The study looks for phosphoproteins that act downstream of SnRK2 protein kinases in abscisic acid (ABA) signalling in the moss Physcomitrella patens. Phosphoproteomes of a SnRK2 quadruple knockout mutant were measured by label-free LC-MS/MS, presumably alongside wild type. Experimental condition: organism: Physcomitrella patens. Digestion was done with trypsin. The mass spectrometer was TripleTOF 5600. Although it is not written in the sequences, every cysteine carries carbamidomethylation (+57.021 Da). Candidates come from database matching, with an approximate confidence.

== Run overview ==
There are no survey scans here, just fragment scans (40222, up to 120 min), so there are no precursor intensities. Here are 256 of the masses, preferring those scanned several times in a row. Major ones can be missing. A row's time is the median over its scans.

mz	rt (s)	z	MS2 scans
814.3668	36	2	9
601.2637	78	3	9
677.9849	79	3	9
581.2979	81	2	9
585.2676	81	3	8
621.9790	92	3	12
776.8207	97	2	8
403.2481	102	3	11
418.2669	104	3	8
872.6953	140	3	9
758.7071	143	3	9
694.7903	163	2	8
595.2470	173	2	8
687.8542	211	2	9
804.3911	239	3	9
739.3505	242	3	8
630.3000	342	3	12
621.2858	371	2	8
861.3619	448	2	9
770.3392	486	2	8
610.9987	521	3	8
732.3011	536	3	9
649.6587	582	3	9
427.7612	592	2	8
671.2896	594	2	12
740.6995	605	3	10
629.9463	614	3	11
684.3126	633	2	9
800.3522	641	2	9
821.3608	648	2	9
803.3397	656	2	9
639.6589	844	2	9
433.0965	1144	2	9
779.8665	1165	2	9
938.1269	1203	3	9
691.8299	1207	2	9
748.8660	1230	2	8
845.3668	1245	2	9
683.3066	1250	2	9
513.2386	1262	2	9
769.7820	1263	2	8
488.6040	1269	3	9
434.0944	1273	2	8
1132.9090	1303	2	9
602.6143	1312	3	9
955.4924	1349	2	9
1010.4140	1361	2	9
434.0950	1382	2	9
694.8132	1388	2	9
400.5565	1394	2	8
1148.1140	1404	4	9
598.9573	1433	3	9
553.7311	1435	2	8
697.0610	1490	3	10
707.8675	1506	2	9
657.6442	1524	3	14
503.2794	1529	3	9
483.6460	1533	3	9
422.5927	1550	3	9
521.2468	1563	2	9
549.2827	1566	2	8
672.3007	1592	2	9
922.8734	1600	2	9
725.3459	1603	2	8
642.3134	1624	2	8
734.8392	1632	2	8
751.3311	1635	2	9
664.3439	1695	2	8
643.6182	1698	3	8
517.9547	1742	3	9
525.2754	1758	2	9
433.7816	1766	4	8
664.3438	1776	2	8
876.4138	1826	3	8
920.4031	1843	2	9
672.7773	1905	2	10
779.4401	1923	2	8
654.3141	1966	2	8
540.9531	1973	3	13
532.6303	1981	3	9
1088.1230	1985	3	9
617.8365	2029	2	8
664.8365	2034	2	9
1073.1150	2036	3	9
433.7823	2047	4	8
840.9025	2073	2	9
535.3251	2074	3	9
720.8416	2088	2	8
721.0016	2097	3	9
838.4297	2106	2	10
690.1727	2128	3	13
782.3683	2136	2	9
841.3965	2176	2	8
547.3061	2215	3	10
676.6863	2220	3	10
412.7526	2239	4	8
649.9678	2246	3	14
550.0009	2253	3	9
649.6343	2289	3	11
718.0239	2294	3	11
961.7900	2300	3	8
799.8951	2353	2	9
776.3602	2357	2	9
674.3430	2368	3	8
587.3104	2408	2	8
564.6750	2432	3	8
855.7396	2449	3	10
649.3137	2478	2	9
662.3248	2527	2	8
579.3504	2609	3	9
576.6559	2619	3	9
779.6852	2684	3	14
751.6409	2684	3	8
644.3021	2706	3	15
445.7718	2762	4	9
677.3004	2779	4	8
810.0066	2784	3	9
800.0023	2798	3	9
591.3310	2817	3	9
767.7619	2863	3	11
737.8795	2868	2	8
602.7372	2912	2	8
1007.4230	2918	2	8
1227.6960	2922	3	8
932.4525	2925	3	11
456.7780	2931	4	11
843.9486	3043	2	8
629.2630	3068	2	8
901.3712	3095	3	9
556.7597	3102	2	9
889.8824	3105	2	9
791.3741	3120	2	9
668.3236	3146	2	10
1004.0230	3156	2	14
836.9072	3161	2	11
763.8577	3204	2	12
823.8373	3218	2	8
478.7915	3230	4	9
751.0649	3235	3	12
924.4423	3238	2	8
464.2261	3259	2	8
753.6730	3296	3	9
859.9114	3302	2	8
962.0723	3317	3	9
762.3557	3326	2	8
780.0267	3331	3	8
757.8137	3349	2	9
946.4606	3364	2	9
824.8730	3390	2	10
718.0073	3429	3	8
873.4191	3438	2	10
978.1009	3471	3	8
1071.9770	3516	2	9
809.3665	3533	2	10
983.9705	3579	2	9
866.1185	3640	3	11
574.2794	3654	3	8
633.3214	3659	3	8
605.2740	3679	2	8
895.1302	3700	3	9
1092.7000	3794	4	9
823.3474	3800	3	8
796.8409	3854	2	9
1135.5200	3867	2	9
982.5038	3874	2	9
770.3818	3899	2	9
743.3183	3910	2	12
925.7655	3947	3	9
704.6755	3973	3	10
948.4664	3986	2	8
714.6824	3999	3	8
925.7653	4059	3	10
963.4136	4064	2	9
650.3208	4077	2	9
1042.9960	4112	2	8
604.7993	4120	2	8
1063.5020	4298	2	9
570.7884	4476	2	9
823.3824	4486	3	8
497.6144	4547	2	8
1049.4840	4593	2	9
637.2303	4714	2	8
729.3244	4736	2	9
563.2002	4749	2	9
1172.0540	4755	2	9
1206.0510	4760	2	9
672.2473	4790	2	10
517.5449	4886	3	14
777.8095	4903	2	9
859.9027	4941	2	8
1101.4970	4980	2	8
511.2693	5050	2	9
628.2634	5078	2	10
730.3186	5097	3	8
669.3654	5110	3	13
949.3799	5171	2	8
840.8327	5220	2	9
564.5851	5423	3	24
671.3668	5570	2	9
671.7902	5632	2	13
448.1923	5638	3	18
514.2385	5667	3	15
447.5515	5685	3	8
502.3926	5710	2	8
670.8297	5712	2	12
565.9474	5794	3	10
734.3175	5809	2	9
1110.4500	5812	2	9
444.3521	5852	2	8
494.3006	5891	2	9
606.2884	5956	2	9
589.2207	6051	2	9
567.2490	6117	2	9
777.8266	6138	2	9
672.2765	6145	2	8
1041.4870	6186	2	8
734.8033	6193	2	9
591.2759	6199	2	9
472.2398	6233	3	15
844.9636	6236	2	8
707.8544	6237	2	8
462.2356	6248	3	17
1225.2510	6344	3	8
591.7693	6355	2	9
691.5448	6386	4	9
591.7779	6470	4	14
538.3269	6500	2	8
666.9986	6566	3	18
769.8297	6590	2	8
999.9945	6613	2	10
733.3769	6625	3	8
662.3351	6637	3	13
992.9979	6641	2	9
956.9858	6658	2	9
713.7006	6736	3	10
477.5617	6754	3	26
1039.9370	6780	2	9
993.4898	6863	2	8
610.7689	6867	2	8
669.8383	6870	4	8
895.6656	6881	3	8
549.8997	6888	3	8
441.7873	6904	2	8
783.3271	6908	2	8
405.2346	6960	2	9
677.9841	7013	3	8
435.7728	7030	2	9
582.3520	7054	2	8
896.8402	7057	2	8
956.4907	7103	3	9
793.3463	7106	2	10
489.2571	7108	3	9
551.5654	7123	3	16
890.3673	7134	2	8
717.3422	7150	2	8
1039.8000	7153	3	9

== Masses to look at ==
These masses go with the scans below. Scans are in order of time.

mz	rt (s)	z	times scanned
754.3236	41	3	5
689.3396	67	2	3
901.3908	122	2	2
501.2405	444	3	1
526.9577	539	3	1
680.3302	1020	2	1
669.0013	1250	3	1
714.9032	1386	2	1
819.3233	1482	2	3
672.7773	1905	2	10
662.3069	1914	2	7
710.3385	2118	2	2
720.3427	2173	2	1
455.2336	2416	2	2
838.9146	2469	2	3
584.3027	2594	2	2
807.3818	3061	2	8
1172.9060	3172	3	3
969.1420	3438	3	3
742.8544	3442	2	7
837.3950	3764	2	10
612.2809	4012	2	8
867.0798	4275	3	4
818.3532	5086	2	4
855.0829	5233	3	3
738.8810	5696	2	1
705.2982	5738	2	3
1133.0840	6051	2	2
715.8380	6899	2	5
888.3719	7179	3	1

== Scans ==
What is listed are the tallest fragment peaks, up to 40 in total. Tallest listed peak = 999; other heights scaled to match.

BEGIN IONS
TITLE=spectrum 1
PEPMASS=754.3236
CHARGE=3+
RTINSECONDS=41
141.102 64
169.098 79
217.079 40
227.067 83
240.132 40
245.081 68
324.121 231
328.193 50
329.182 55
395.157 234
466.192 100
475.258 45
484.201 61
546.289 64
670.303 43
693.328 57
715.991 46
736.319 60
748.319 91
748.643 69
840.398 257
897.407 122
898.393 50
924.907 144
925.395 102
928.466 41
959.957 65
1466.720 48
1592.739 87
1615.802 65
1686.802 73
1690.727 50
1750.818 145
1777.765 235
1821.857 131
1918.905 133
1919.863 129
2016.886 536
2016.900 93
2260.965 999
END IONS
Annotated peaks: y4 (475.258), y5 (546.289), y6 (693.328), y7 (840.398), y8 (897.407), y13 (1466.720), y15 (1690.727), y16 (1777.765), y17++ (924.907), y18 (1919.863), y19 (2016.886), b2 (245.081), b5 (484.201), y3-NH3 (329.182), y15-H3PO4 (1592.739), y17-H3PO4 (1750.818), y18-H3PO4 (1821.857), y19-H3PO4 (1918.905), y19-H3PO4++ (959.957), b2-H2O (227.067), b3-H2O (324.121), b4-H2O (395.157), b5-H2O (466.192), a2 (217.079), prec-H2O+++ (748.319), prec-NH3+++ (748.643), prec (2260.965), internal-PA-CO (141.102), internal-PA (169.098)
Possible identities:
* EDPAASGS(+79.97)GNRELGFM(+15.99)AEQAK (75%)
* EDPAAS(+79.97)GSGNRELGFM(+15.99)AEQAK (25%)

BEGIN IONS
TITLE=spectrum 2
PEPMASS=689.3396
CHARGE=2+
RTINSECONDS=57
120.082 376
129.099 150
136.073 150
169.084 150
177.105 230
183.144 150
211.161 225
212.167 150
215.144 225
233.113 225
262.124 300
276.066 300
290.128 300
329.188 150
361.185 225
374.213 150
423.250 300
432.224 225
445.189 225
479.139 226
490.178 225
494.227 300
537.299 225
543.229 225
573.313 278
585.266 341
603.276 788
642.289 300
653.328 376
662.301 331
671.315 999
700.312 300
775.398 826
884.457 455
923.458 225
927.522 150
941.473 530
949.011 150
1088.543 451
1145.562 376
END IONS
Annotated peaks: y2 (233.113), y5 (494.227), y8 (775.398), b5 (603.276), b8 (884.457), b9 (941.473), b10 (1088.543), b11 (1145.562), b5-H2O (585.266), b9-H2O (923.458), internal-GFGV (361.185), immonium F (120.082)
Possible identities:
* TLCDLPIAGFGVD (85%)

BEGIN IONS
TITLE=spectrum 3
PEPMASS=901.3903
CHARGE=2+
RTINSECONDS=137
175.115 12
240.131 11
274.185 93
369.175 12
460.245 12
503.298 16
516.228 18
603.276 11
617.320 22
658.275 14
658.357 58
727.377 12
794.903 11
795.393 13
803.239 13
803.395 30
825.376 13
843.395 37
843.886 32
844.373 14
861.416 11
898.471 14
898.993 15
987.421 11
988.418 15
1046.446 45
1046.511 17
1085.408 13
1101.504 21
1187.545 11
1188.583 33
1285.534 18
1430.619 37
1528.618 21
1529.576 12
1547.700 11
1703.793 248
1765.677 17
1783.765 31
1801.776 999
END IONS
Annotated peaks: y2 (274.185), y4 (460.245), y6 (658.357), y15++ (843.886), b6 (658.275), b14 (1528.618), y7-H3PO4 (727.377), y10-H3PO4 (1046.511), y15-H3PO4++ (794.903), b10-H3PO4 (1046.446), b14-H3PO4 (1430.619), prec (1801.776)
Possible identities:
* DAARDEFTAS(+79.97)PTADVR (85%)

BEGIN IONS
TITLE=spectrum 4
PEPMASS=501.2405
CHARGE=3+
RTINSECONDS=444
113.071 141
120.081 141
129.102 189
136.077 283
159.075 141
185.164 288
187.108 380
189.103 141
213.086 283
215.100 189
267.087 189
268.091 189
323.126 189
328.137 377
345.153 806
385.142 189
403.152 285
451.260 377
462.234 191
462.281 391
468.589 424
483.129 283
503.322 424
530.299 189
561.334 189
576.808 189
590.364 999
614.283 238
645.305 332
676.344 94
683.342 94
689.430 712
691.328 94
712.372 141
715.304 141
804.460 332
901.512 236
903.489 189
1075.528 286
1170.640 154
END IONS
Annotated peaks: y5 (590.364), y6 (689.430), y7 (804.460), y8 (901.512), y8++ (451.260), y10++ (530.299), y1-H2O (129.102), b3-H3PO4 (345.153), b4-NH3 (483.129), b7-H3PO4 (715.304), internal-GT (159.075), internal-VS (187.108), internal-PD (213.086), immonium F (120.081)
Possible identities:
* S(+79.97)FQGTPDVSSLRK (98%)

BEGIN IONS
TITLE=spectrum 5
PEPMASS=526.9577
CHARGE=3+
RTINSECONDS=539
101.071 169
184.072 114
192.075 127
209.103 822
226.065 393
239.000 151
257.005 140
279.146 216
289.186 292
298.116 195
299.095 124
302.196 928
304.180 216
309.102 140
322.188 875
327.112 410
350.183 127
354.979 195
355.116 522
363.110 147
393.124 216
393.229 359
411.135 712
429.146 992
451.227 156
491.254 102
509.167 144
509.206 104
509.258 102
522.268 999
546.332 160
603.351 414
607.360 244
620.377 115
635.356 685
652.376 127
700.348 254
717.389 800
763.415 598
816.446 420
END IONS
Annotated peaks: y3 (289.186), y6 (546.332), y7 (603.351), y8 (717.389), y9 (816.446), b2 (209.103), b3 (322.188), b4 (393.229), b5 (522.268), b6 (635.356), b7 (763.415), b3-H2O (304.180), a6 (607.360), immonium Q (101.071)
Possible identities:
* AHLAEIQVNGGSIAAK (99%)

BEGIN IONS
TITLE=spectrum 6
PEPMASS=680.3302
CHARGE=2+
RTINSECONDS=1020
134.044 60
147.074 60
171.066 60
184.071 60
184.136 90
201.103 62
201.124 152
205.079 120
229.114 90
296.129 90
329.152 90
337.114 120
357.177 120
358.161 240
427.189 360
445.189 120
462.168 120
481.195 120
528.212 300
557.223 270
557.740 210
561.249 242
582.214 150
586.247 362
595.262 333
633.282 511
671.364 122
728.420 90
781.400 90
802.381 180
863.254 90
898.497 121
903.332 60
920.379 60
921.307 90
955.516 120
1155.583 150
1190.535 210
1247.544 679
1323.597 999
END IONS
Annotated peaks: y1 (134.044), y2 (205.079), y6 (561.249), y9 (802.381), b2 (229.114), b3 (358.161), b4 (445.189), b6 (671.364), b9 (898.497), b10 (955.516), b12 (1155.583), b4-H2O (427.189), b8-H2O (781.400), a2 (201.124), internal-VGAE (357.177)
Possible identities:
* DIESILGAVGAEAD (90%)

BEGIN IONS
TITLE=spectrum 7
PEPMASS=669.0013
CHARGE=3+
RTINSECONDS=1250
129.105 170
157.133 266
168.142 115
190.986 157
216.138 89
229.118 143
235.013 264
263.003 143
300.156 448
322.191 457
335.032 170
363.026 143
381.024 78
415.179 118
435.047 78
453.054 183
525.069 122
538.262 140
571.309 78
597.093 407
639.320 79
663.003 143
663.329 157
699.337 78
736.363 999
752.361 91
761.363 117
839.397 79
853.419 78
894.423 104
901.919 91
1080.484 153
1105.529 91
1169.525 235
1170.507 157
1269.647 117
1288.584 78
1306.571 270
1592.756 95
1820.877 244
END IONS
Annotated peaks: y2 (322.191), y4 (538.262), y5 (639.320), y6 (736.363), y8 (894.423), y10 (1080.484), y12 (1306.571), y14++ (761.363), y15 (1592.756), y16++ (853.419), y17 (1820.877), b3 (300.156), b6 (571.309), b13 (1269.647), y12-H2O (1288.584), y14-H2O++ (752.361), y17-H2O++ (901.919), a2 (157.133), prec-H2O+++ (663.003), prec-NH3+++ (663.329), internal-LD (229.118)
Possible identities:
* ALDLASKPEGEGTPTTDFR (99%)

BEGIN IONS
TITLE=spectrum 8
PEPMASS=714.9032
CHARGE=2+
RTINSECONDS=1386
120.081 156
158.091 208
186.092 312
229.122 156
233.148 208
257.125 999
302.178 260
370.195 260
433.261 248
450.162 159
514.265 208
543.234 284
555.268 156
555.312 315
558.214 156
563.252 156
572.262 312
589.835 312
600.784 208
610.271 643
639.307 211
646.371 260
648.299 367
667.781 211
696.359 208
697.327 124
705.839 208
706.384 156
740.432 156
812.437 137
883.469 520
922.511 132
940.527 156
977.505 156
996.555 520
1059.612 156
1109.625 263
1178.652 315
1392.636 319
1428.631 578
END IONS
Annotated peaks: y2 (233.148), y4 (433.261), y12 (1059.612), b3 (257.125), b10 (812.437), b11 (883.469), b12 (996.555), b13 (1109.625), b14-H2O (1178.652), a2 (158.091), prec-NH3++ (706.384)
Possible identities:
* NAAIGGAVTGAILSLT (80%)

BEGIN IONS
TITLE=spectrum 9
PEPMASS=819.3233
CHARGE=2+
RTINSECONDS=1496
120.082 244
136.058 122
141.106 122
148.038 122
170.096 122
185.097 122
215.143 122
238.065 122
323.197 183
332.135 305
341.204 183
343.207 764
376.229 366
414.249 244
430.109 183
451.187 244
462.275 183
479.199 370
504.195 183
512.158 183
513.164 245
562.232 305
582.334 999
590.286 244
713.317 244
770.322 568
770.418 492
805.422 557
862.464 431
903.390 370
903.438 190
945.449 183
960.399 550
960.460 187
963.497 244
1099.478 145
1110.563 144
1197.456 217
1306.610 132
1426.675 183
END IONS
Annotated peaks: y3 (343.207), y4 (414.249), y6 (582.334), b3 (430.109), y9-H3PO4 (805.422), y10-H3PO4 (862.464), y11-H3PO4 (963.497), y12-H3PO4 (1110.563), b4-H3PO4 (479.199), b12-H3PO4 (1197.456), prec-H3PO4++ (770.322), immonium F (120.082)
Possible identities:
* FDS(+79.97)FTGPGS(+79.97)PAAPAR (99%)

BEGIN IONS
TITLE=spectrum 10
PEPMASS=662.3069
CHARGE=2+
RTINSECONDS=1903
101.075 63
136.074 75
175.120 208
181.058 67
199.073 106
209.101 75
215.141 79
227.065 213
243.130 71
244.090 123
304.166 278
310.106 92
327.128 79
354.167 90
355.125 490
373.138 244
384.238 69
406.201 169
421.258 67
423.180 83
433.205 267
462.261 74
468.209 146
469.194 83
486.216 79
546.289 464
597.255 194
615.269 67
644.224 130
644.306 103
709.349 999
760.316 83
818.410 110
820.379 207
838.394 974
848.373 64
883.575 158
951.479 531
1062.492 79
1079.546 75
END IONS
Annotated peaks: y1 (175.120), y2 (304.166), y3 (433.205), y4 (546.289), y5 (709.349), y6 (838.394), y7 (951.479), y8 (1079.546), b3 (373.138), b4 (486.216), b5 (615.269), y6-H2O (820.379), y8-NH3 (1062.492), b2-H2O (227.065), b3-H2O (355.125), b4-H2O (468.209), b4-NH3 (469.194), b5-H2O (597.255), b6-H2O (760.316), internal-LEY (406.201), immonium Y (136.074)
Possible identities:
* EDQLEYLEER (99%)

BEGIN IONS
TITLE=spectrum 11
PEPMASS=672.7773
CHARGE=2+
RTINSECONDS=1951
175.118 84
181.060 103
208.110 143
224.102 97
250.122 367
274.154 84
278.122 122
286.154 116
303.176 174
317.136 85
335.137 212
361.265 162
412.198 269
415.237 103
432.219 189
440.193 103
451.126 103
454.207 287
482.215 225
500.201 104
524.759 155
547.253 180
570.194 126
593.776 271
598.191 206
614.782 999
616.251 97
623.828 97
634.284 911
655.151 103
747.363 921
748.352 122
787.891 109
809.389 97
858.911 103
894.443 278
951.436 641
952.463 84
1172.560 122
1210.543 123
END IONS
Annotated peaks: y1 (175.118), y2 (303.176), y3 (432.219), y4 (547.253), y5 (634.284), y6 (747.363), y7 (894.443), y8 (951.436), y9++ (524.759), b4 (451.126), b5 (598.191), y2-NH3 (286.154), a5 (570.194), internal-PGFL (415.237)
Possible identities:
* (+42.01)-SS(+79.97)PGFLSDEQR (90%)
* (+42.01)-S(+79.97)SPGFLSDEQR (10%)

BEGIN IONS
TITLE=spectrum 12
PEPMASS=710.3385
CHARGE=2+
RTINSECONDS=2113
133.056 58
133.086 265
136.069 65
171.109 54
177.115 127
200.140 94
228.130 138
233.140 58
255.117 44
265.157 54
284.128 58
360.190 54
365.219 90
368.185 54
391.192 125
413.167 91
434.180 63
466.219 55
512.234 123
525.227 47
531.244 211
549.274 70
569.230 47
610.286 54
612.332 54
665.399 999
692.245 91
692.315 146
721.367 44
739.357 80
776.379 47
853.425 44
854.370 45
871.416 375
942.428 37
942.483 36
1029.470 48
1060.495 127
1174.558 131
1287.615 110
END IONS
Annotated peaks: y4 (360.190), y9 (871.416), y11 (1029.470), b2 (228.130), b3 (391.192), b5 (549.274), b10 (1060.495), b12 (1174.558), b13 (1287.615), a2 (200.140), internal-PGEE (413.167), internal-PGEEV (512.234)
Possible identities:
* NLYSAPGEEVGGIN (60%)

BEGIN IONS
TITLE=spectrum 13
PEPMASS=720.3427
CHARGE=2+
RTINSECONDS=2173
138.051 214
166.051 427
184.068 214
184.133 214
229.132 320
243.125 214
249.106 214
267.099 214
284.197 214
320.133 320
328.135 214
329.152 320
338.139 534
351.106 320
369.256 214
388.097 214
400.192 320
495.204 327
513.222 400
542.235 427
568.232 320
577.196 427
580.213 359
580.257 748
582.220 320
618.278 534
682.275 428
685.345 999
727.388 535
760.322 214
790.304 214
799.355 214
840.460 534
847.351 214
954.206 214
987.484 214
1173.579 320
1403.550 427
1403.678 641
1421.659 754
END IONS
Annotated peaks: y1 (166.051), y2 (267.099), y3 (338.139), b3 (284.197), b6 (727.388), b7 (840.460), b10 (1173.579), y3-H2O (320.133), y5-H2O (582.220)
Possible identities:
* ALVEQWIDFATM(+15.99) (90%)

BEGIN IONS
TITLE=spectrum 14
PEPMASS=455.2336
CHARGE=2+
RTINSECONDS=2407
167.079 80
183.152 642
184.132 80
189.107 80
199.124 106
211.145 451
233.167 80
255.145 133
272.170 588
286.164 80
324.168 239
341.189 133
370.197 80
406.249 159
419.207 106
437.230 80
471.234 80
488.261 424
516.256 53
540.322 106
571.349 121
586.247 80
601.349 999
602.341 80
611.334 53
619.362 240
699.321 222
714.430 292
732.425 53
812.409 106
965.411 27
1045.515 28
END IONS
Annotated peaks: y2 (272.170), y4 (586.247), y5 (699.321), y6 (812.409), b2 (211.145), y2-NH3 (255.145), y3-H3PO4 (341.189), y4-H3PO4 (488.261), y5-H3PO4 (601.349), y6-H3PO4 (714.430), b5-H3PO4 (540.322), a2 (183.152), prec-H3PO4++ (406.249)
Possible identities:
* PILFS(+79.97)PR (50%)
* PLLFS(+79.97)PR (50%)

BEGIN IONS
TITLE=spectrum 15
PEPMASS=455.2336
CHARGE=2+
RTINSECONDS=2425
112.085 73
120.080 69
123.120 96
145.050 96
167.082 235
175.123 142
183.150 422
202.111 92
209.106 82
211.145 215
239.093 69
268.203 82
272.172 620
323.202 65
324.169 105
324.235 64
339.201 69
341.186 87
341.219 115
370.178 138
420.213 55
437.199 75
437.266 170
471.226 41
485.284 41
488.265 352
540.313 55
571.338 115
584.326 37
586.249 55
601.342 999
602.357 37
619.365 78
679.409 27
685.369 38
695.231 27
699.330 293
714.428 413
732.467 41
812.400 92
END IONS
Annotated peaks: y1 (175.123), y2 (272.172), y4 (586.249), y5 (699.330), y6 (812.400), b2 (211.145), b3 (324.235), y4-H3PO4 (488.265), y5-H3PO4 (601.342), y6-H3PO4 (714.428), b5-H3PO4 (540.313), a2 (183.150), immonium F (120.080)
Possible identities:
* PILFS(+79.97)PR (50%)
* PLLFS(+79.97)PR (50%)

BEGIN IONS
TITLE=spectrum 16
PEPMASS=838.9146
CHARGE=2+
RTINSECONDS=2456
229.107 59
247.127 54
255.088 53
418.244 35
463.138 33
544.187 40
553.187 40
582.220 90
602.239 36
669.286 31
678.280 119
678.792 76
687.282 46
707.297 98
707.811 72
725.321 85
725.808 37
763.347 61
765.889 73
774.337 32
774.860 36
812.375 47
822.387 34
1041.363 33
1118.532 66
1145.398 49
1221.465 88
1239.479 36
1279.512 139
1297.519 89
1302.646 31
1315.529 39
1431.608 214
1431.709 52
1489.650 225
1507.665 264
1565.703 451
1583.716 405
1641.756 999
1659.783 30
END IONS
Annotated peaks: y2 (247.127)
Possible identities:
* VLTPAEIDDYLAEVE (55%)

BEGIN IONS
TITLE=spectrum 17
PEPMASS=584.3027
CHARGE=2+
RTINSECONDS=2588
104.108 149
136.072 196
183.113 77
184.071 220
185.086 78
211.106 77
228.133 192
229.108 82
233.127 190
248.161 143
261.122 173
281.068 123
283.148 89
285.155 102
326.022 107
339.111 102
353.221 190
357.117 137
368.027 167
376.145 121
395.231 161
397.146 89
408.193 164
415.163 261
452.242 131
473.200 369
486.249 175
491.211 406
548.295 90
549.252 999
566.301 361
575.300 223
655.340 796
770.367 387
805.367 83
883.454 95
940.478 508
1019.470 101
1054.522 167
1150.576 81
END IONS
Annotated peaks: y2 (248.161), y3 (395.231), y5 (655.340), y6 (770.367), y7 (883.454), y8 (940.478), y9 (1054.522), b2 (228.133), b3 (285.155), b2-NH3 (211.106), prec-H2O++ (575.300), internal-PYF (408.193)
Possible identities:
* LNGLDPYFTK (90%)

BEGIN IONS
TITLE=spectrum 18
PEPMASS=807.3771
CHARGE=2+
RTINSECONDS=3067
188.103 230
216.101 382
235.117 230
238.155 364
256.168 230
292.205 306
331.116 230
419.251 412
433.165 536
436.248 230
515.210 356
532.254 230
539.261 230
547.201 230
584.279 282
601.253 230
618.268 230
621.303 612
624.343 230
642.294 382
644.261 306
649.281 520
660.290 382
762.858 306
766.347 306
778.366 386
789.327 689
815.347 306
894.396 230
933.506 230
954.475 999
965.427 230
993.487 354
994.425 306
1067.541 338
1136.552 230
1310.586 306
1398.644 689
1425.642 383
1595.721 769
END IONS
Annotated peaks: y6 (621.303), y9 (954.475), y10 (1067.541), y13 (1398.644), b2 (216.101), b5 (547.201), b6 (660.290), b8 (894.396), b9 (993.487), b12 (1310.586), b13 (1425.642), b14++ (762.858), a2 (188.103)
Possible identities:
* NTDSELPHVPGYDVA (99%)

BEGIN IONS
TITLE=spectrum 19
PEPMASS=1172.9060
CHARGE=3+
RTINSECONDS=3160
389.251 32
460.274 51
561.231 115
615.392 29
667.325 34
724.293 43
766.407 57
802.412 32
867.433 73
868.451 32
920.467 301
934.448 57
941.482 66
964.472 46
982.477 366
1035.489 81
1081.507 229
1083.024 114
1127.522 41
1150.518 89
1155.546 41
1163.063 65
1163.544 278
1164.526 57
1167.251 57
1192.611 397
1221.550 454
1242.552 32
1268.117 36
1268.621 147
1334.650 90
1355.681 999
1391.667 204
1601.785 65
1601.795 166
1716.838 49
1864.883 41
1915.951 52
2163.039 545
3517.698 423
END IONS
Annotated peaks: y4 (460.274), y8 (920.467), y9 (1035.489), y10 (1150.518), y11 (1221.550), y12 (1334.650), y13 (1391.667), y15 (1601.795), y16 (1716.838), y21++ (1081.507), y22++ (1163.063), y24++ (1268.117), b8 (667.325), b9 (766.407), b11 (982.477), b13 (1192.611), b14 (1355.681), b11-H2O (964.472), prec-NH3+++ (1167.251), internal-PGGSFD (561.231)
Possible identities:
* VAGGPLGDVTDPIYPGGSFDPLGLADDPDTFAELK (90%)

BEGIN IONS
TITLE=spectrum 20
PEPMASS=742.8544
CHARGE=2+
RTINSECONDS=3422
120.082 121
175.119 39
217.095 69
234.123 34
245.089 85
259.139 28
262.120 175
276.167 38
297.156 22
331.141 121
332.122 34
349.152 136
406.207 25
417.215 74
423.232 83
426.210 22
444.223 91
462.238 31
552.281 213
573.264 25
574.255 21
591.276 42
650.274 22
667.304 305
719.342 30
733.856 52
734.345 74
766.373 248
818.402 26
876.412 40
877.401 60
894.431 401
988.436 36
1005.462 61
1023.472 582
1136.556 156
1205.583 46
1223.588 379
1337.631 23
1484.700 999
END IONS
Annotated peaks: y1 (175.119), y2 (276.167), y3 (423.232), y4 (552.281), y5 (667.304), y6 (766.373), y7 (894.431), y8 (1023.472), y9 (1136.556), y10 (1223.588), y11 (1337.631), b2 (262.120), b3 (349.152), b4 (462.238), b5 (591.276), b6 (719.342), b7 (818.402), y2-NH3 (259.139), y3-NH3 (406.207), y5-NH3 (650.274), y7-H2O (876.412), y7-NH3 (877.401), y8-H2O (1005.462), y10-H2O (1205.583), b2-NH3 (245.089), b3-H2O (331.141), b3-NH3 (332.122), b4-H2O (444.223), b5-H2O (573.264), b5-NH3 (574.255), a2 (234.123), prec-H2O++ (733.856), prec-NH3++ (734.345), prec (1484.700), immonium F (120.082)
Possible identities:
* FNSLEQVDEFTR (99%)

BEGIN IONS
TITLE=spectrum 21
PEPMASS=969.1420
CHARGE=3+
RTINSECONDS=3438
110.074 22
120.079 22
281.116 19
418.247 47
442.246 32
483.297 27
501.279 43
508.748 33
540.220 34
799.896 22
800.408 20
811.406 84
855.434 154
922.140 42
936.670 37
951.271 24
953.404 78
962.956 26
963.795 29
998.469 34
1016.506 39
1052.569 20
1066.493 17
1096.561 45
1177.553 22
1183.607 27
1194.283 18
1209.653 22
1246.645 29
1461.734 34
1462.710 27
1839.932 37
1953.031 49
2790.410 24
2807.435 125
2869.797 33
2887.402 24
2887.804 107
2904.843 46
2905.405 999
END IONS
Annotated peaks: y4 (540.220), y8 (953.404), y9 (1066.493), b5 (483.297), b12 (1246.645), b14 (1461.734), b15++ (799.896), b17 (1839.932), b18 (1953.031), b22++ (1183.607), y4-H3PO4 (442.246), y8-H3PO4 (855.434), y10-H3PO4 (1096.561), y11-H3PO4 (1209.653), prec (2905.405), immonium H (110.074)
Possible identities:
* KGSPLPSSYTLDSQHIQIPTSQPTS(+79.97)R (65%)
* KGSPLPSSYTLDSQHIQIPTSQPT(+79.97)SR (25%)

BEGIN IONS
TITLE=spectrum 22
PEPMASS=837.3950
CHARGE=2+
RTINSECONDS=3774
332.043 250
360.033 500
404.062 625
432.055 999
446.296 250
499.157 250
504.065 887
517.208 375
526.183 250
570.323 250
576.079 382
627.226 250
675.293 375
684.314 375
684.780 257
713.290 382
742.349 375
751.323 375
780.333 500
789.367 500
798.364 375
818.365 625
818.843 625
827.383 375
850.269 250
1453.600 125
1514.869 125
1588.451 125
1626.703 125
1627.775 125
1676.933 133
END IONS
Annotated peaks: no ion series assigned
Possible identities: no reliable match

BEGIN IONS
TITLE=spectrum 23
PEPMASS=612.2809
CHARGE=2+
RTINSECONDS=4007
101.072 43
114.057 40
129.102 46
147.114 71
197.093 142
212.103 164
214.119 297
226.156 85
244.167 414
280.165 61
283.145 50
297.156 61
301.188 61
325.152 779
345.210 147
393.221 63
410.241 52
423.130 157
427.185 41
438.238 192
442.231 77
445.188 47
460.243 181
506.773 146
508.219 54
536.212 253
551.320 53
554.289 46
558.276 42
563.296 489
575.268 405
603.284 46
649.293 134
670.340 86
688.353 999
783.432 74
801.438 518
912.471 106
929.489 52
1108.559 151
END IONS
Annotated peaks: y1 (147.114), y2 (244.167), y3 (345.210), y4 (460.243), y5 (575.268), y6 (688.353), y7 (801.438), y8 (929.489), b1 (114.057), b3 (423.130), b4 (536.212), b5 (649.293), y1-H2O (129.102), y2-H2O (226.156), y4-H2O (442.231), y6-H2O (670.340), y7-H2O (783.432), y8-NH3 (912.471), y9-H3PO4++ (506.773), b2-H3PO4 (197.093), b3-H3PO4 (325.152), b4-H3PO4 (438.238), b5-H3PO4 (551.320), a4 (508.219), prec-H3PO4++ (563.296), prec-H2O++ (603.284), immonium Q (101.072)
Possible identities:
* (+42.01)-AT(+79.97)QIIDDTPK (99%)

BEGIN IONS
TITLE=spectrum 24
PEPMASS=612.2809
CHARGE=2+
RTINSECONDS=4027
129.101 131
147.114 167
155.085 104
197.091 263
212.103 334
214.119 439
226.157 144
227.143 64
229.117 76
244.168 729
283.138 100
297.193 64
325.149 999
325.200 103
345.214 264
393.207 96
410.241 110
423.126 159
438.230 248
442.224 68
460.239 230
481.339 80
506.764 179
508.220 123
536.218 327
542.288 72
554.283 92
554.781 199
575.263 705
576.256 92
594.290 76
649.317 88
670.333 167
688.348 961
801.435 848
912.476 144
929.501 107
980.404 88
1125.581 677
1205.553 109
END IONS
Same precursor as scan 23 and at about the same time. Recurring here: that scan's y1, y2, y3, y4, y5, y6, y7 and y8.
Annotated peaks: y1 (147.114), y2 (244.168), y3 (345.214), y4 (460.239), y5 (575.263), y6 (688.348), y7 (801.435), y8 (929.501), b3 (423.126), b4 (536.218), b8 (980.404), y1-H2O (129.101), y2-H2O (226.157), y2-NH3 (227.143), y4-H2O (442.224), y6-H2O (670.333), y8-NH3 (912.476), y9-H3PO4++ (506.764), b2-H3PO4 (197.091), b3-H3PO4 (325.149), b4-H3PO4 (438.230), a4 (508.220), internal-ID (229.117)
Possible identities:
* (+42.01)-AT(+79.97)QIIDDTPK (99%)

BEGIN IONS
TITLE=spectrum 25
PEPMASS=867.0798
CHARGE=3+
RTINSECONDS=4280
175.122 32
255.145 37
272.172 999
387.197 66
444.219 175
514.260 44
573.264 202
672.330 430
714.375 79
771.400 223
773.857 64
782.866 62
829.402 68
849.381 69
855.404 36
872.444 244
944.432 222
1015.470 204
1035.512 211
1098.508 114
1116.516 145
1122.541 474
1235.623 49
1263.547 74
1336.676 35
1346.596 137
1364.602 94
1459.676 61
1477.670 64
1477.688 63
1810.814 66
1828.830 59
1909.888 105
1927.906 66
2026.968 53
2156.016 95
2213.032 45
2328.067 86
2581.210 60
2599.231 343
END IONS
Annotated peaks: y1 (175.122), y2 (272.172), y3 (387.197), y4 (444.219), y5 (573.264), y6 (672.330), y7 (771.400), y8 (872.444), y9 (1035.512), y10 (1122.541), y11 (1235.623), y12 (1336.676), b4 (514.260), b6 (714.375), b7 (829.402), b8 (944.432), b9 (1015.470), b10 (1116.516), b11 (1263.547), b12 (1364.602), b13 (1477.688), b14++ (782.866), b16 (1828.830), b17 (1927.906), b18 (2026.968), b19 (2156.016), b20 (2213.032), b21 (2328.067), y2-NH3 (255.145), b10-H2O (1098.508), b12-H2O (1346.596), b13-H2O (1459.676), b14-H2O++ (773.857), b16-H2O (1810.814), b17-H2O (1909.888), prec (2599.231)
Possible identities:
* ERLDTVDDATM(+15.99)TLSYTVVEGDPR (99%)

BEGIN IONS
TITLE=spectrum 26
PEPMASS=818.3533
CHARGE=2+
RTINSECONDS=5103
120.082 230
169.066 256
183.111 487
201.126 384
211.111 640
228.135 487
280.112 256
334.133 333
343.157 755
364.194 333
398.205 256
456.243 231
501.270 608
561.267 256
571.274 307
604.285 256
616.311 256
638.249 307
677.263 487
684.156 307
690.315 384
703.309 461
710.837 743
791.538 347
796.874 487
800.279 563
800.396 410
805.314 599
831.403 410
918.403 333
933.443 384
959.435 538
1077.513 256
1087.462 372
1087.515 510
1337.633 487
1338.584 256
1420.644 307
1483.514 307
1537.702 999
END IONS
Annotated peaks: y5 (677.263), y6 (805.314), y7 (918.403), b2 (228.135), b3 (343.157), b4 (456.243), b5 (571.274), b7 (831.403), b8 (959.435), b9 (1087.515), y2-H3PO4 (201.126), y3-H3PO4 (364.194), b2-NH3 (211.111), b12-H3PO4 (1420.644)
Possible identities:
* NLDIDM(+15.99)IQQSYT(+79.97)V (85%)
* NLDIDM(+15.99)IQQS(+79.97)YTV (10%)

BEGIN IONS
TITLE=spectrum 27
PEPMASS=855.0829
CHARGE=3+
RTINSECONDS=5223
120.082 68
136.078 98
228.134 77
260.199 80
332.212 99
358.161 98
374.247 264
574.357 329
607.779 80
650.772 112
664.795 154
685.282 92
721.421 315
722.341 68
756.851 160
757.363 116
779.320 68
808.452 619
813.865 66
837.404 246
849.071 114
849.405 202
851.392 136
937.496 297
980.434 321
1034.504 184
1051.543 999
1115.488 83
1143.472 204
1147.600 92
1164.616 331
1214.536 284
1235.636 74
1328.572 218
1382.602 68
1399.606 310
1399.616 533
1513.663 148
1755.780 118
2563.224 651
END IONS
Annotated peaks: y2 (260.199), y3 (374.247), y5 (574.357), y6 (721.421), y7 (808.452), y8 (937.496), y9 (1051.543), y10 (1164.616), b3 (358.161), b6 (722.341), b7 (851.392), b8 (980.434), b10 (1214.536), b10++ (607.779), b11 (1328.572), b11++ (664.795), b12 (1399.616), b13++ (756.851), b14++ (813.865), b15 (1755.780), y9-NH3 (1034.504), y10-NH3 (1147.600), b12-NH3 (1382.602), prec-H2O+++ (849.071), prec-NH3+++ (849.405), prec (2563.224), internal-IN (228.134), immonium F (120.082), immonium Y (136.078)
Possible identities:
* VEEINHEEYANALNESFSINLK (99%)

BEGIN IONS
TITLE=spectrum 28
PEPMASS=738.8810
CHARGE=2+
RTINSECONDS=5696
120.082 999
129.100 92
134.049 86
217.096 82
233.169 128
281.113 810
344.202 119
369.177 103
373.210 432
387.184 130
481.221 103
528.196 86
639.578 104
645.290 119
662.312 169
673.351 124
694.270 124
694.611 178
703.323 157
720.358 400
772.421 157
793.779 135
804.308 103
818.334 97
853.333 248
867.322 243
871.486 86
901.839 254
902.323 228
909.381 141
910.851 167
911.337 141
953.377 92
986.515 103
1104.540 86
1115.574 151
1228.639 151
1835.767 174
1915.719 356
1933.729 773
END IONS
Annotated peaks: y3 (373.210), y6 (673.351), y7 (772.421), y8 (871.486), y9 (986.515), y10 (1115.574), y11 (1228.639), b10 (1104.540), y1-H2O (129.100), b3-H2O (344.202), immonium F (120.082)
Possible identities:
* FTLEDVVNSVPEK (99%)

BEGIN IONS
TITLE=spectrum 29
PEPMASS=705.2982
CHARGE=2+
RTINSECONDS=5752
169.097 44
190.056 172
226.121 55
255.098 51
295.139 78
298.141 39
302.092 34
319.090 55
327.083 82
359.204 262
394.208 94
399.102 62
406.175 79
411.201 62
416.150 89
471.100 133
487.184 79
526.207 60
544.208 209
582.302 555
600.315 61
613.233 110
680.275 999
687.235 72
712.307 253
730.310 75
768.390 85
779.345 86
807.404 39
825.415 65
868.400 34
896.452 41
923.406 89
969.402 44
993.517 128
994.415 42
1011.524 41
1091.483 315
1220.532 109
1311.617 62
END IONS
Annotated peaks: y3 (359.204), y4 (526.207), y6 (680.275), y7 (779.345), y9 (923.406), y11 (1091.483), y12 (1220.532), b1 (190.056), b2 (319.090), b3 (416.150), b4 (487.184), b5 (544.208), b7 (730.310), y6-H3PO4 (582.302), y8-H3PO4 (768.390), y9-H3PO4 (825.415), y10-H3PO4 (896.452), y11-H3PO4 (993.517), b2-CH4SO (255.098), b6-H2O (613.233), b7-H2O (712.307), internal-PA (169.097), internal-PAG (226.121), internal-EPA (298.141)
Possible identities:
* (+42.01)-M(+15.99)EPAGSVPGS(+79.97)PSR (90%)

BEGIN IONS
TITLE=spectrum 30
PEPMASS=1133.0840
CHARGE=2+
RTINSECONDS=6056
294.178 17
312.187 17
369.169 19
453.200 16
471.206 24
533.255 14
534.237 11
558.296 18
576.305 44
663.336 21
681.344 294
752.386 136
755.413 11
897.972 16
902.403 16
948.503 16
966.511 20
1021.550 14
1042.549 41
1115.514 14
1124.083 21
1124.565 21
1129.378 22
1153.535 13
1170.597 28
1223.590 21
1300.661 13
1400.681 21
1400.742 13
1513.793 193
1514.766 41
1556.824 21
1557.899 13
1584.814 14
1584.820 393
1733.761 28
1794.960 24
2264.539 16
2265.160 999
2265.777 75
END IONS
Annotated peaks: y4 (471.206), y6 (681.344), y7 (752.386), y9 (966.511), b6 (755.413), b9 (1042.549), b10 (1170.597), b12 (1400.681), b13 (1513.793), b14 (1584.820), b16 (1794.960), b16++ (897.972), b17++ (948.503), y4-H2O (453.200), y6-H2O (663.336), a14 (1556.824), prec-H2O++ (1124.083), prec-NH3++ (1124.565), prec (2265.160), internal-PITYT (576.305)
Possible identities:
* RVEEQLSSLQETLAPITYTS (90%)

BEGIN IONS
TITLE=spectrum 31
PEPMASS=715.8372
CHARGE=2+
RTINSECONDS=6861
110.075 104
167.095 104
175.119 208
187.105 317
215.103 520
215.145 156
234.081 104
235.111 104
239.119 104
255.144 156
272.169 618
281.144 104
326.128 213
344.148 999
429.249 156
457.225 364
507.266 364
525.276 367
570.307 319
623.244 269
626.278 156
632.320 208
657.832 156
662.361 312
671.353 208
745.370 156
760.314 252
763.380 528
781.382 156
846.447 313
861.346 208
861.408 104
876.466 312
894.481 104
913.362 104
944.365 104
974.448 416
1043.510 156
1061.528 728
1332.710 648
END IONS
Annotated peaks: y1 (175.119), y2 (272.169), y5 (623.244), y6 (760.314), y7 (861.346), y8 (974.448), b2 (215.103), b3 (344.148), b4 (457.225), b5 (570.307), b6 (671.353), y2-NH3 (255.144), y5-H3PO4 (525.276), y7-H3PO4 (763.380), y8-H3PO4 (876.466), b3-H2O (326.128), b10-H3PO4 (1061.528), a2 (187.105)
Possible identities:
* DVEIITHPSS(+79.97)PR (95%)

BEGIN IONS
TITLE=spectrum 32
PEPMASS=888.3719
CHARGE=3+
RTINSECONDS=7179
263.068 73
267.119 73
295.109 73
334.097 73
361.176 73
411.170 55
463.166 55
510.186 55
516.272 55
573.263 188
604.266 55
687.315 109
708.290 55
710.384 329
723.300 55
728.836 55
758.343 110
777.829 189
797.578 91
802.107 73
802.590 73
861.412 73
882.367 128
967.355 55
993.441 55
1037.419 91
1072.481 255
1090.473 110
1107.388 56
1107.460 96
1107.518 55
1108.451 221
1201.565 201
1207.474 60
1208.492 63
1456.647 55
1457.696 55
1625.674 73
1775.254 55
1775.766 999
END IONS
Annotated peaks: y6 (516.272), y8 (710.384), y16++ (777.829), y17 (1625.674), b2 (295.109), b13 (1107.460), y16-H3PO4 (1456.647), y16-H3PO4++ (728.836), b4-NH3 (463.166), a2 (267.119)
Possible identities:
* MYQGGAGGGEGAAPSYGGTDS(+79.97)PPSGAGPK at M+2 (50%)
* MYQGGAGGGEGAAPSYGGT(+79.97)DSPPSGAGPK at M+2 (5%)

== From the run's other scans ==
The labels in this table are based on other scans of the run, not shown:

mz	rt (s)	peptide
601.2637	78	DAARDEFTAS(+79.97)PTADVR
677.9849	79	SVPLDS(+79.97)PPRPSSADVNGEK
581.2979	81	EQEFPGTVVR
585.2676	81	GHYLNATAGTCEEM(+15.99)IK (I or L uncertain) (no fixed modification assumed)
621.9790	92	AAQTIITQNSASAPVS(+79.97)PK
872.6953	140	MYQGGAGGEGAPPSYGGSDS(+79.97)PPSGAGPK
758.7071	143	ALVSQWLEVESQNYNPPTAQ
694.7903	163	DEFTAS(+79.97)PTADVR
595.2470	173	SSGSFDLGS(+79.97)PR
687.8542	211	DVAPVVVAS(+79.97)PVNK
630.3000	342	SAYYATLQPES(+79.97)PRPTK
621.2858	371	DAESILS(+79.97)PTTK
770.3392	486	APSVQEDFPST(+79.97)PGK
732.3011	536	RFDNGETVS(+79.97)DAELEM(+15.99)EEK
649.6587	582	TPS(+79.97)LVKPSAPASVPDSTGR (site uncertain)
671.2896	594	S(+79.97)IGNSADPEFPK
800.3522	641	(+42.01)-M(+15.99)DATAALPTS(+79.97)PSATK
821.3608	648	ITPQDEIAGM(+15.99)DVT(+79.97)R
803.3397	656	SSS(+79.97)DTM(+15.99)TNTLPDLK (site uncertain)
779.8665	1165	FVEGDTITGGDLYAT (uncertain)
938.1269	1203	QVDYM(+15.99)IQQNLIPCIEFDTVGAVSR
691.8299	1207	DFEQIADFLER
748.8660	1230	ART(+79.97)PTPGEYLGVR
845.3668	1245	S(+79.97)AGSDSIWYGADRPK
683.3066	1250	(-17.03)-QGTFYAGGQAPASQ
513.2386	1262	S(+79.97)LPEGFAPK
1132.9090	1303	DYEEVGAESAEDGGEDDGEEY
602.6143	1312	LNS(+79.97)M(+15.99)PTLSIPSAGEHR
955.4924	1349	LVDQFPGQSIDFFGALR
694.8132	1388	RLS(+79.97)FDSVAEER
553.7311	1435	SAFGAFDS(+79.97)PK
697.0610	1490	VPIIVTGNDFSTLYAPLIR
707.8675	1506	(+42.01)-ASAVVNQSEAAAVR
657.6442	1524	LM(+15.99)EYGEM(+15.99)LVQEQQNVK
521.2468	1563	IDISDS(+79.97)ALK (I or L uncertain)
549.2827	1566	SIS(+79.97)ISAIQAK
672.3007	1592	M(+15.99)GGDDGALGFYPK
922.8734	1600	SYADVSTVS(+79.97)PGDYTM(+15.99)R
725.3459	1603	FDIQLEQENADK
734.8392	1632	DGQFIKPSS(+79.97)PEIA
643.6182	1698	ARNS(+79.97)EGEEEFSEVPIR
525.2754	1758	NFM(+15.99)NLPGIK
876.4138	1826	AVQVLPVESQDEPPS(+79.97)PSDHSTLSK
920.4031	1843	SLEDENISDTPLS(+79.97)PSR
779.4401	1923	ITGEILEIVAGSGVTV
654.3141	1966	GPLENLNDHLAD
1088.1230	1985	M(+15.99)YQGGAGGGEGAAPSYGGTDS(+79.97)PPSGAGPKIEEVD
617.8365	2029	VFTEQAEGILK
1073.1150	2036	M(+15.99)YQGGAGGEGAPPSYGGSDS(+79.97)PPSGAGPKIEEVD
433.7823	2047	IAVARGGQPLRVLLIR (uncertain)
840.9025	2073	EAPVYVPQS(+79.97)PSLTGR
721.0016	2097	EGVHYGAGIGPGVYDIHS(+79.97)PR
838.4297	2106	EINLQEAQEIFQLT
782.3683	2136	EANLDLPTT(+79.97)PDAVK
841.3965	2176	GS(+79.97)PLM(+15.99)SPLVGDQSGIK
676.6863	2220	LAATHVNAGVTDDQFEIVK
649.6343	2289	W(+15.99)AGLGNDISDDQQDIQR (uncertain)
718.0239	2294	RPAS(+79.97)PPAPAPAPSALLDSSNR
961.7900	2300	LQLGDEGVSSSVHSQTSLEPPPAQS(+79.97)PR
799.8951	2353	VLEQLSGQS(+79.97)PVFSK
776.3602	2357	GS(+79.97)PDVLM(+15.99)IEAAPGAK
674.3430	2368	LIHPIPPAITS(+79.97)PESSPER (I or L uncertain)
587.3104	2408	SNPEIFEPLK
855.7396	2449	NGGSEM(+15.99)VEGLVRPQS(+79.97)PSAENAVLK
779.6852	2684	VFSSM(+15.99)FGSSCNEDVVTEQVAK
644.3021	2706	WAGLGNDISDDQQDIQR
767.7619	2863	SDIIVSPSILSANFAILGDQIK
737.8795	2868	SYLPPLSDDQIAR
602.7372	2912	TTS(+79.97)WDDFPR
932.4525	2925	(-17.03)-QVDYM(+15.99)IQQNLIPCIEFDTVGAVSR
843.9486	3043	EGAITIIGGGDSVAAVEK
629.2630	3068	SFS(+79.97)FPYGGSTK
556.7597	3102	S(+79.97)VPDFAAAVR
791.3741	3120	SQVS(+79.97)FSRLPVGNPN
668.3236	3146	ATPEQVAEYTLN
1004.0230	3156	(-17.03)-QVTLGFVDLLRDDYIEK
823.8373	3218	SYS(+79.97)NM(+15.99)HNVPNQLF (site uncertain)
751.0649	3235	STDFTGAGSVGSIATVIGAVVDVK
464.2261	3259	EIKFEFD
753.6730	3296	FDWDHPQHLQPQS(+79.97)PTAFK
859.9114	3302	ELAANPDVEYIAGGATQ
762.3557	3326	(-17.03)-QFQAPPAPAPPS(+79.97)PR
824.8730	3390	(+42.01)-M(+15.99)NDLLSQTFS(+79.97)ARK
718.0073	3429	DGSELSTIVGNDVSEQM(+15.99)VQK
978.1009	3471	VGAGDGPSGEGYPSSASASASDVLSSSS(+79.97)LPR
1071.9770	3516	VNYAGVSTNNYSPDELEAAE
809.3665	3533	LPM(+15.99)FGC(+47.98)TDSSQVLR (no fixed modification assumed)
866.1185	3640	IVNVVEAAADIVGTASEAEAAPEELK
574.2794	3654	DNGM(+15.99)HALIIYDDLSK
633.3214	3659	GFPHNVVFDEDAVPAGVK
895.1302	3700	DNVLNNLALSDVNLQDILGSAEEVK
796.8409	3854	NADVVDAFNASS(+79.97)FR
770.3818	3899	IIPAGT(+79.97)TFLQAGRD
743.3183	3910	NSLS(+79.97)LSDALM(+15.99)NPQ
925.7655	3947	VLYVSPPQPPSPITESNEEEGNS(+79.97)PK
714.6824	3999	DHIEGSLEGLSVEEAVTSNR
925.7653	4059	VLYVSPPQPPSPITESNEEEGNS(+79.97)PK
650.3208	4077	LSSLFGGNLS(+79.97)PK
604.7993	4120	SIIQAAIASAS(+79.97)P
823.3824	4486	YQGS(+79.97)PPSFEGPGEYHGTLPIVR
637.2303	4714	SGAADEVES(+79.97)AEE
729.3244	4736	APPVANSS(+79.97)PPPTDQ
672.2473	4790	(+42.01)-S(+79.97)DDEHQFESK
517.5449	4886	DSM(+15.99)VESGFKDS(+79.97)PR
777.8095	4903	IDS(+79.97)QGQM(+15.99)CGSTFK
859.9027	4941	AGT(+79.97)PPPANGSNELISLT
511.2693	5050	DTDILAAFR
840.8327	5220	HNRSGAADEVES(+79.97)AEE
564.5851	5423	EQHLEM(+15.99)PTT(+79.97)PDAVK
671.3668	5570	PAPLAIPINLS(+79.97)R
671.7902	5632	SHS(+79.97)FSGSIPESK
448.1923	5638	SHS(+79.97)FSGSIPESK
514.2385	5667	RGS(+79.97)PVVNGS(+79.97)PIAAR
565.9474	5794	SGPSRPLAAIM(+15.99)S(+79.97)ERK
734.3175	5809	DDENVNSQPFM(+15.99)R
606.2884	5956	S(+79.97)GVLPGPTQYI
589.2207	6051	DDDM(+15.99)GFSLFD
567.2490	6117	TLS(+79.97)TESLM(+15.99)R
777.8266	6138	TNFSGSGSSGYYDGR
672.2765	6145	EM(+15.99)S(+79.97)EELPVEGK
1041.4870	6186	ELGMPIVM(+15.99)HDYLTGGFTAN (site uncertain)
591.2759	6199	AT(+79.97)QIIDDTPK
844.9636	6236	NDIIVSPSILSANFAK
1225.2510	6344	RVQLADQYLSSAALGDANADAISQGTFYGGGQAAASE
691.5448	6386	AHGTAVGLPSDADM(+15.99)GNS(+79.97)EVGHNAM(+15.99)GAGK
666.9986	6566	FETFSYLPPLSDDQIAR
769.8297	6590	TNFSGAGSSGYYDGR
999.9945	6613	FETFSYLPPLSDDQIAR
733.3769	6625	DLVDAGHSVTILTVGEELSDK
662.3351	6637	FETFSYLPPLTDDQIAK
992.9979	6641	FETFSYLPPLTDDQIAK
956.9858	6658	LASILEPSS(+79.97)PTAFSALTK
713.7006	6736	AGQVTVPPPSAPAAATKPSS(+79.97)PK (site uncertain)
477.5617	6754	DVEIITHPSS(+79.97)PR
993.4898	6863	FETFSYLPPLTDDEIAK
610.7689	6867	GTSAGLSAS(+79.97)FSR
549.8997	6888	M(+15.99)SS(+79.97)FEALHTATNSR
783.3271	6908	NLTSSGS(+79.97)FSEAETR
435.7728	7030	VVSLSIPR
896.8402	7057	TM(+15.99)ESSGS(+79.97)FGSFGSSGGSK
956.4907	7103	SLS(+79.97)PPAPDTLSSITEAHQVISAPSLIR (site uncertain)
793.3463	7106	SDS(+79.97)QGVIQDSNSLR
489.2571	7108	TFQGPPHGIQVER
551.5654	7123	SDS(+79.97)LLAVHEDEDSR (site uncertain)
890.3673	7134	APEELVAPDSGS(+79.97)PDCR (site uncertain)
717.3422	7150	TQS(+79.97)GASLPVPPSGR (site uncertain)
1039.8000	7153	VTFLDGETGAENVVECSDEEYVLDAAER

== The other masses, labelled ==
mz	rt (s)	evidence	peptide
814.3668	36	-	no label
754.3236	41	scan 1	EDPAASGS(+79.97)GNRELGFM(+15.99)AEQAK (site uncertain)
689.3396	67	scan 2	TLCDLPIAGFGVD
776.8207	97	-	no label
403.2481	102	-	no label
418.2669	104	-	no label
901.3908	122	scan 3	DAARDEFTAS(+79.97)PTADVR
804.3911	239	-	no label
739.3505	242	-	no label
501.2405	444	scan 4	S(+79.97)FQGTPDVSSLRK
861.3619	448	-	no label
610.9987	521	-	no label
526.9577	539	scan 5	AHLAEIQVNGGSIAAK
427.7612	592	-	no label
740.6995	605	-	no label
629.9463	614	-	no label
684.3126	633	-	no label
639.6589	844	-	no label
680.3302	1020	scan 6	DIESILGAVGAEAD
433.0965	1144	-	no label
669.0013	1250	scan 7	ALDLASKPEGEGTPTTDFR
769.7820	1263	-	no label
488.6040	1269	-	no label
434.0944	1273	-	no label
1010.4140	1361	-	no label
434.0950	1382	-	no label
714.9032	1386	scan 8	NAAIGGAVTGAILSLT (uncertain)
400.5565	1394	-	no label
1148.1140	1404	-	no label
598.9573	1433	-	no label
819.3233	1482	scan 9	FDS(+79.97)FTGPGS(+79.97)PAAPAR
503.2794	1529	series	likely a PEG-type polymer or detergent, one of a series 44.026 Da apart in neutral mass
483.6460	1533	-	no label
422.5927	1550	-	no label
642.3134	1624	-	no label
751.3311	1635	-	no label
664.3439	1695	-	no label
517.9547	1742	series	likely a PEG-type polymer or detergent, one of a series 44.026 Da apart in neutral mass
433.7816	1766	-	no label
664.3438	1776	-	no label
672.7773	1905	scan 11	(+42.01)-SS(+79.97)PGFLSDEQR (site uncertain)
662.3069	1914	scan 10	EDQLEYLEER
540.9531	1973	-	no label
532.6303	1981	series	likely a PEG-type polymer or detergent, one of a series 44.026 Da apart in neutral mass
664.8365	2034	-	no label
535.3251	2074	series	likely a PEG-type polymer or detergent, one of a series 44.026 Da apart in neutral mass
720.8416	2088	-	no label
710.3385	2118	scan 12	NLYSAPGEEVGGIN (uncertain)
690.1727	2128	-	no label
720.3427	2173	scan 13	ALVEQWIDFATM(+15.99)
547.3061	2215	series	likely a PEG-type polymer or detergent, one of a series 44.026 Da apart in neutral mass
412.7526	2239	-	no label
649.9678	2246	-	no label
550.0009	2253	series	likely a PEG-type polymer or detergent, one of a series 44.026 Da apart in neutral mass
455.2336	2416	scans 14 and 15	PILFS(+79.97)PR (I or L uncertain)
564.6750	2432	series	likely a PEG-type polymer or detergent, one of a series 44.026 Da apart in neutral mass
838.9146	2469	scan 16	VLTPAEIDDYLAEVE (uncertain)
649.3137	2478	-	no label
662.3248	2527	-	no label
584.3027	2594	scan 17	LNGLDPYFTK
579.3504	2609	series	likely a PEG-type polymer or detergent, one of a series 44.026 Da apart in neutral mass
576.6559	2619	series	likely a PEG-type polymer or detergent, one of a series 44.026 Da apart in neutral mass
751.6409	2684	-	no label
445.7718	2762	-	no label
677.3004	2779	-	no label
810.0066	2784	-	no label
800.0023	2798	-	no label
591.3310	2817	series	likely a PEG-type polymer or detergent, one of a series 44.026 Da apart in neutral mass
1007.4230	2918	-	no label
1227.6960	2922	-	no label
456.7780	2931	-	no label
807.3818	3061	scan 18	NTDSELPHVPGYDVA
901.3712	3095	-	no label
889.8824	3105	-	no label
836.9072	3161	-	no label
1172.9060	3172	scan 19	VAGGPLGDVTDPIYPGGSFDPLGLADDPDTFAELK
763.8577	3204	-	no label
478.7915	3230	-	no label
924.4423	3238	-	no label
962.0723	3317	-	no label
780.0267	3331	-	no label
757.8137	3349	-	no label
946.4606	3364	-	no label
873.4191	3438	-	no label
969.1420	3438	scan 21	KGSPLPSSYTLDSQHIQIPTSQPTS(+79.97)R (site uncertain)
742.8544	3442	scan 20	FNSLEQVDEFTR
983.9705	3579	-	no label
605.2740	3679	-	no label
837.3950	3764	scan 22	no label
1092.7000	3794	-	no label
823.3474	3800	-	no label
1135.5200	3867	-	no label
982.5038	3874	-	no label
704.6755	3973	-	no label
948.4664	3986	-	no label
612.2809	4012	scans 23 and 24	(+42.01)-AT(+79.97)QIIDDTPK
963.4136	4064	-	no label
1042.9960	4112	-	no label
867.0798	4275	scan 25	ERLDTVDDATM(+15.99)TLSYTVVEGDPR
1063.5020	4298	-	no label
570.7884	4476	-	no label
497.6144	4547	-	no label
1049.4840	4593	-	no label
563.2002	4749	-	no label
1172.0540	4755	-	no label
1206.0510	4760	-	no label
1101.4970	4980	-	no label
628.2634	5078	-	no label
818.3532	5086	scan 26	NLDIDM(+15.99)IQQSYT(+79.97)V (site uncertain)
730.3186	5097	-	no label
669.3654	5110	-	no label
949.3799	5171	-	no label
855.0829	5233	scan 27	VEEINHEEYANALNESFSINLK
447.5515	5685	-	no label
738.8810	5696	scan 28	FTLEDVVNSVPEK
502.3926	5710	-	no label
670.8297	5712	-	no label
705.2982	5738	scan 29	(+42.01)-M(+15.99)EPAGSVPGS(+79.97)PSR
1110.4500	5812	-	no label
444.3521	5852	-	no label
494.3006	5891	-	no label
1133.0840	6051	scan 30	RVEEQLSSLQETLAPITYTS
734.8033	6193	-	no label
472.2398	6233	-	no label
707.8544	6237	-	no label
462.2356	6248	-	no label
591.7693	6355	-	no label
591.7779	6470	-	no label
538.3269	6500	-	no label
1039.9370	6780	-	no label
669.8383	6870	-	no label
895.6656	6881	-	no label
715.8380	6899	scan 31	DVEIITHPSS(+79.97)PR
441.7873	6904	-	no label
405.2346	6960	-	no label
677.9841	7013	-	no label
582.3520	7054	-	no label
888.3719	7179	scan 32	MYQGGAGGGEGAAPSYGGTDS(+79.97)PPSGAGPK at M+2 (only a guess)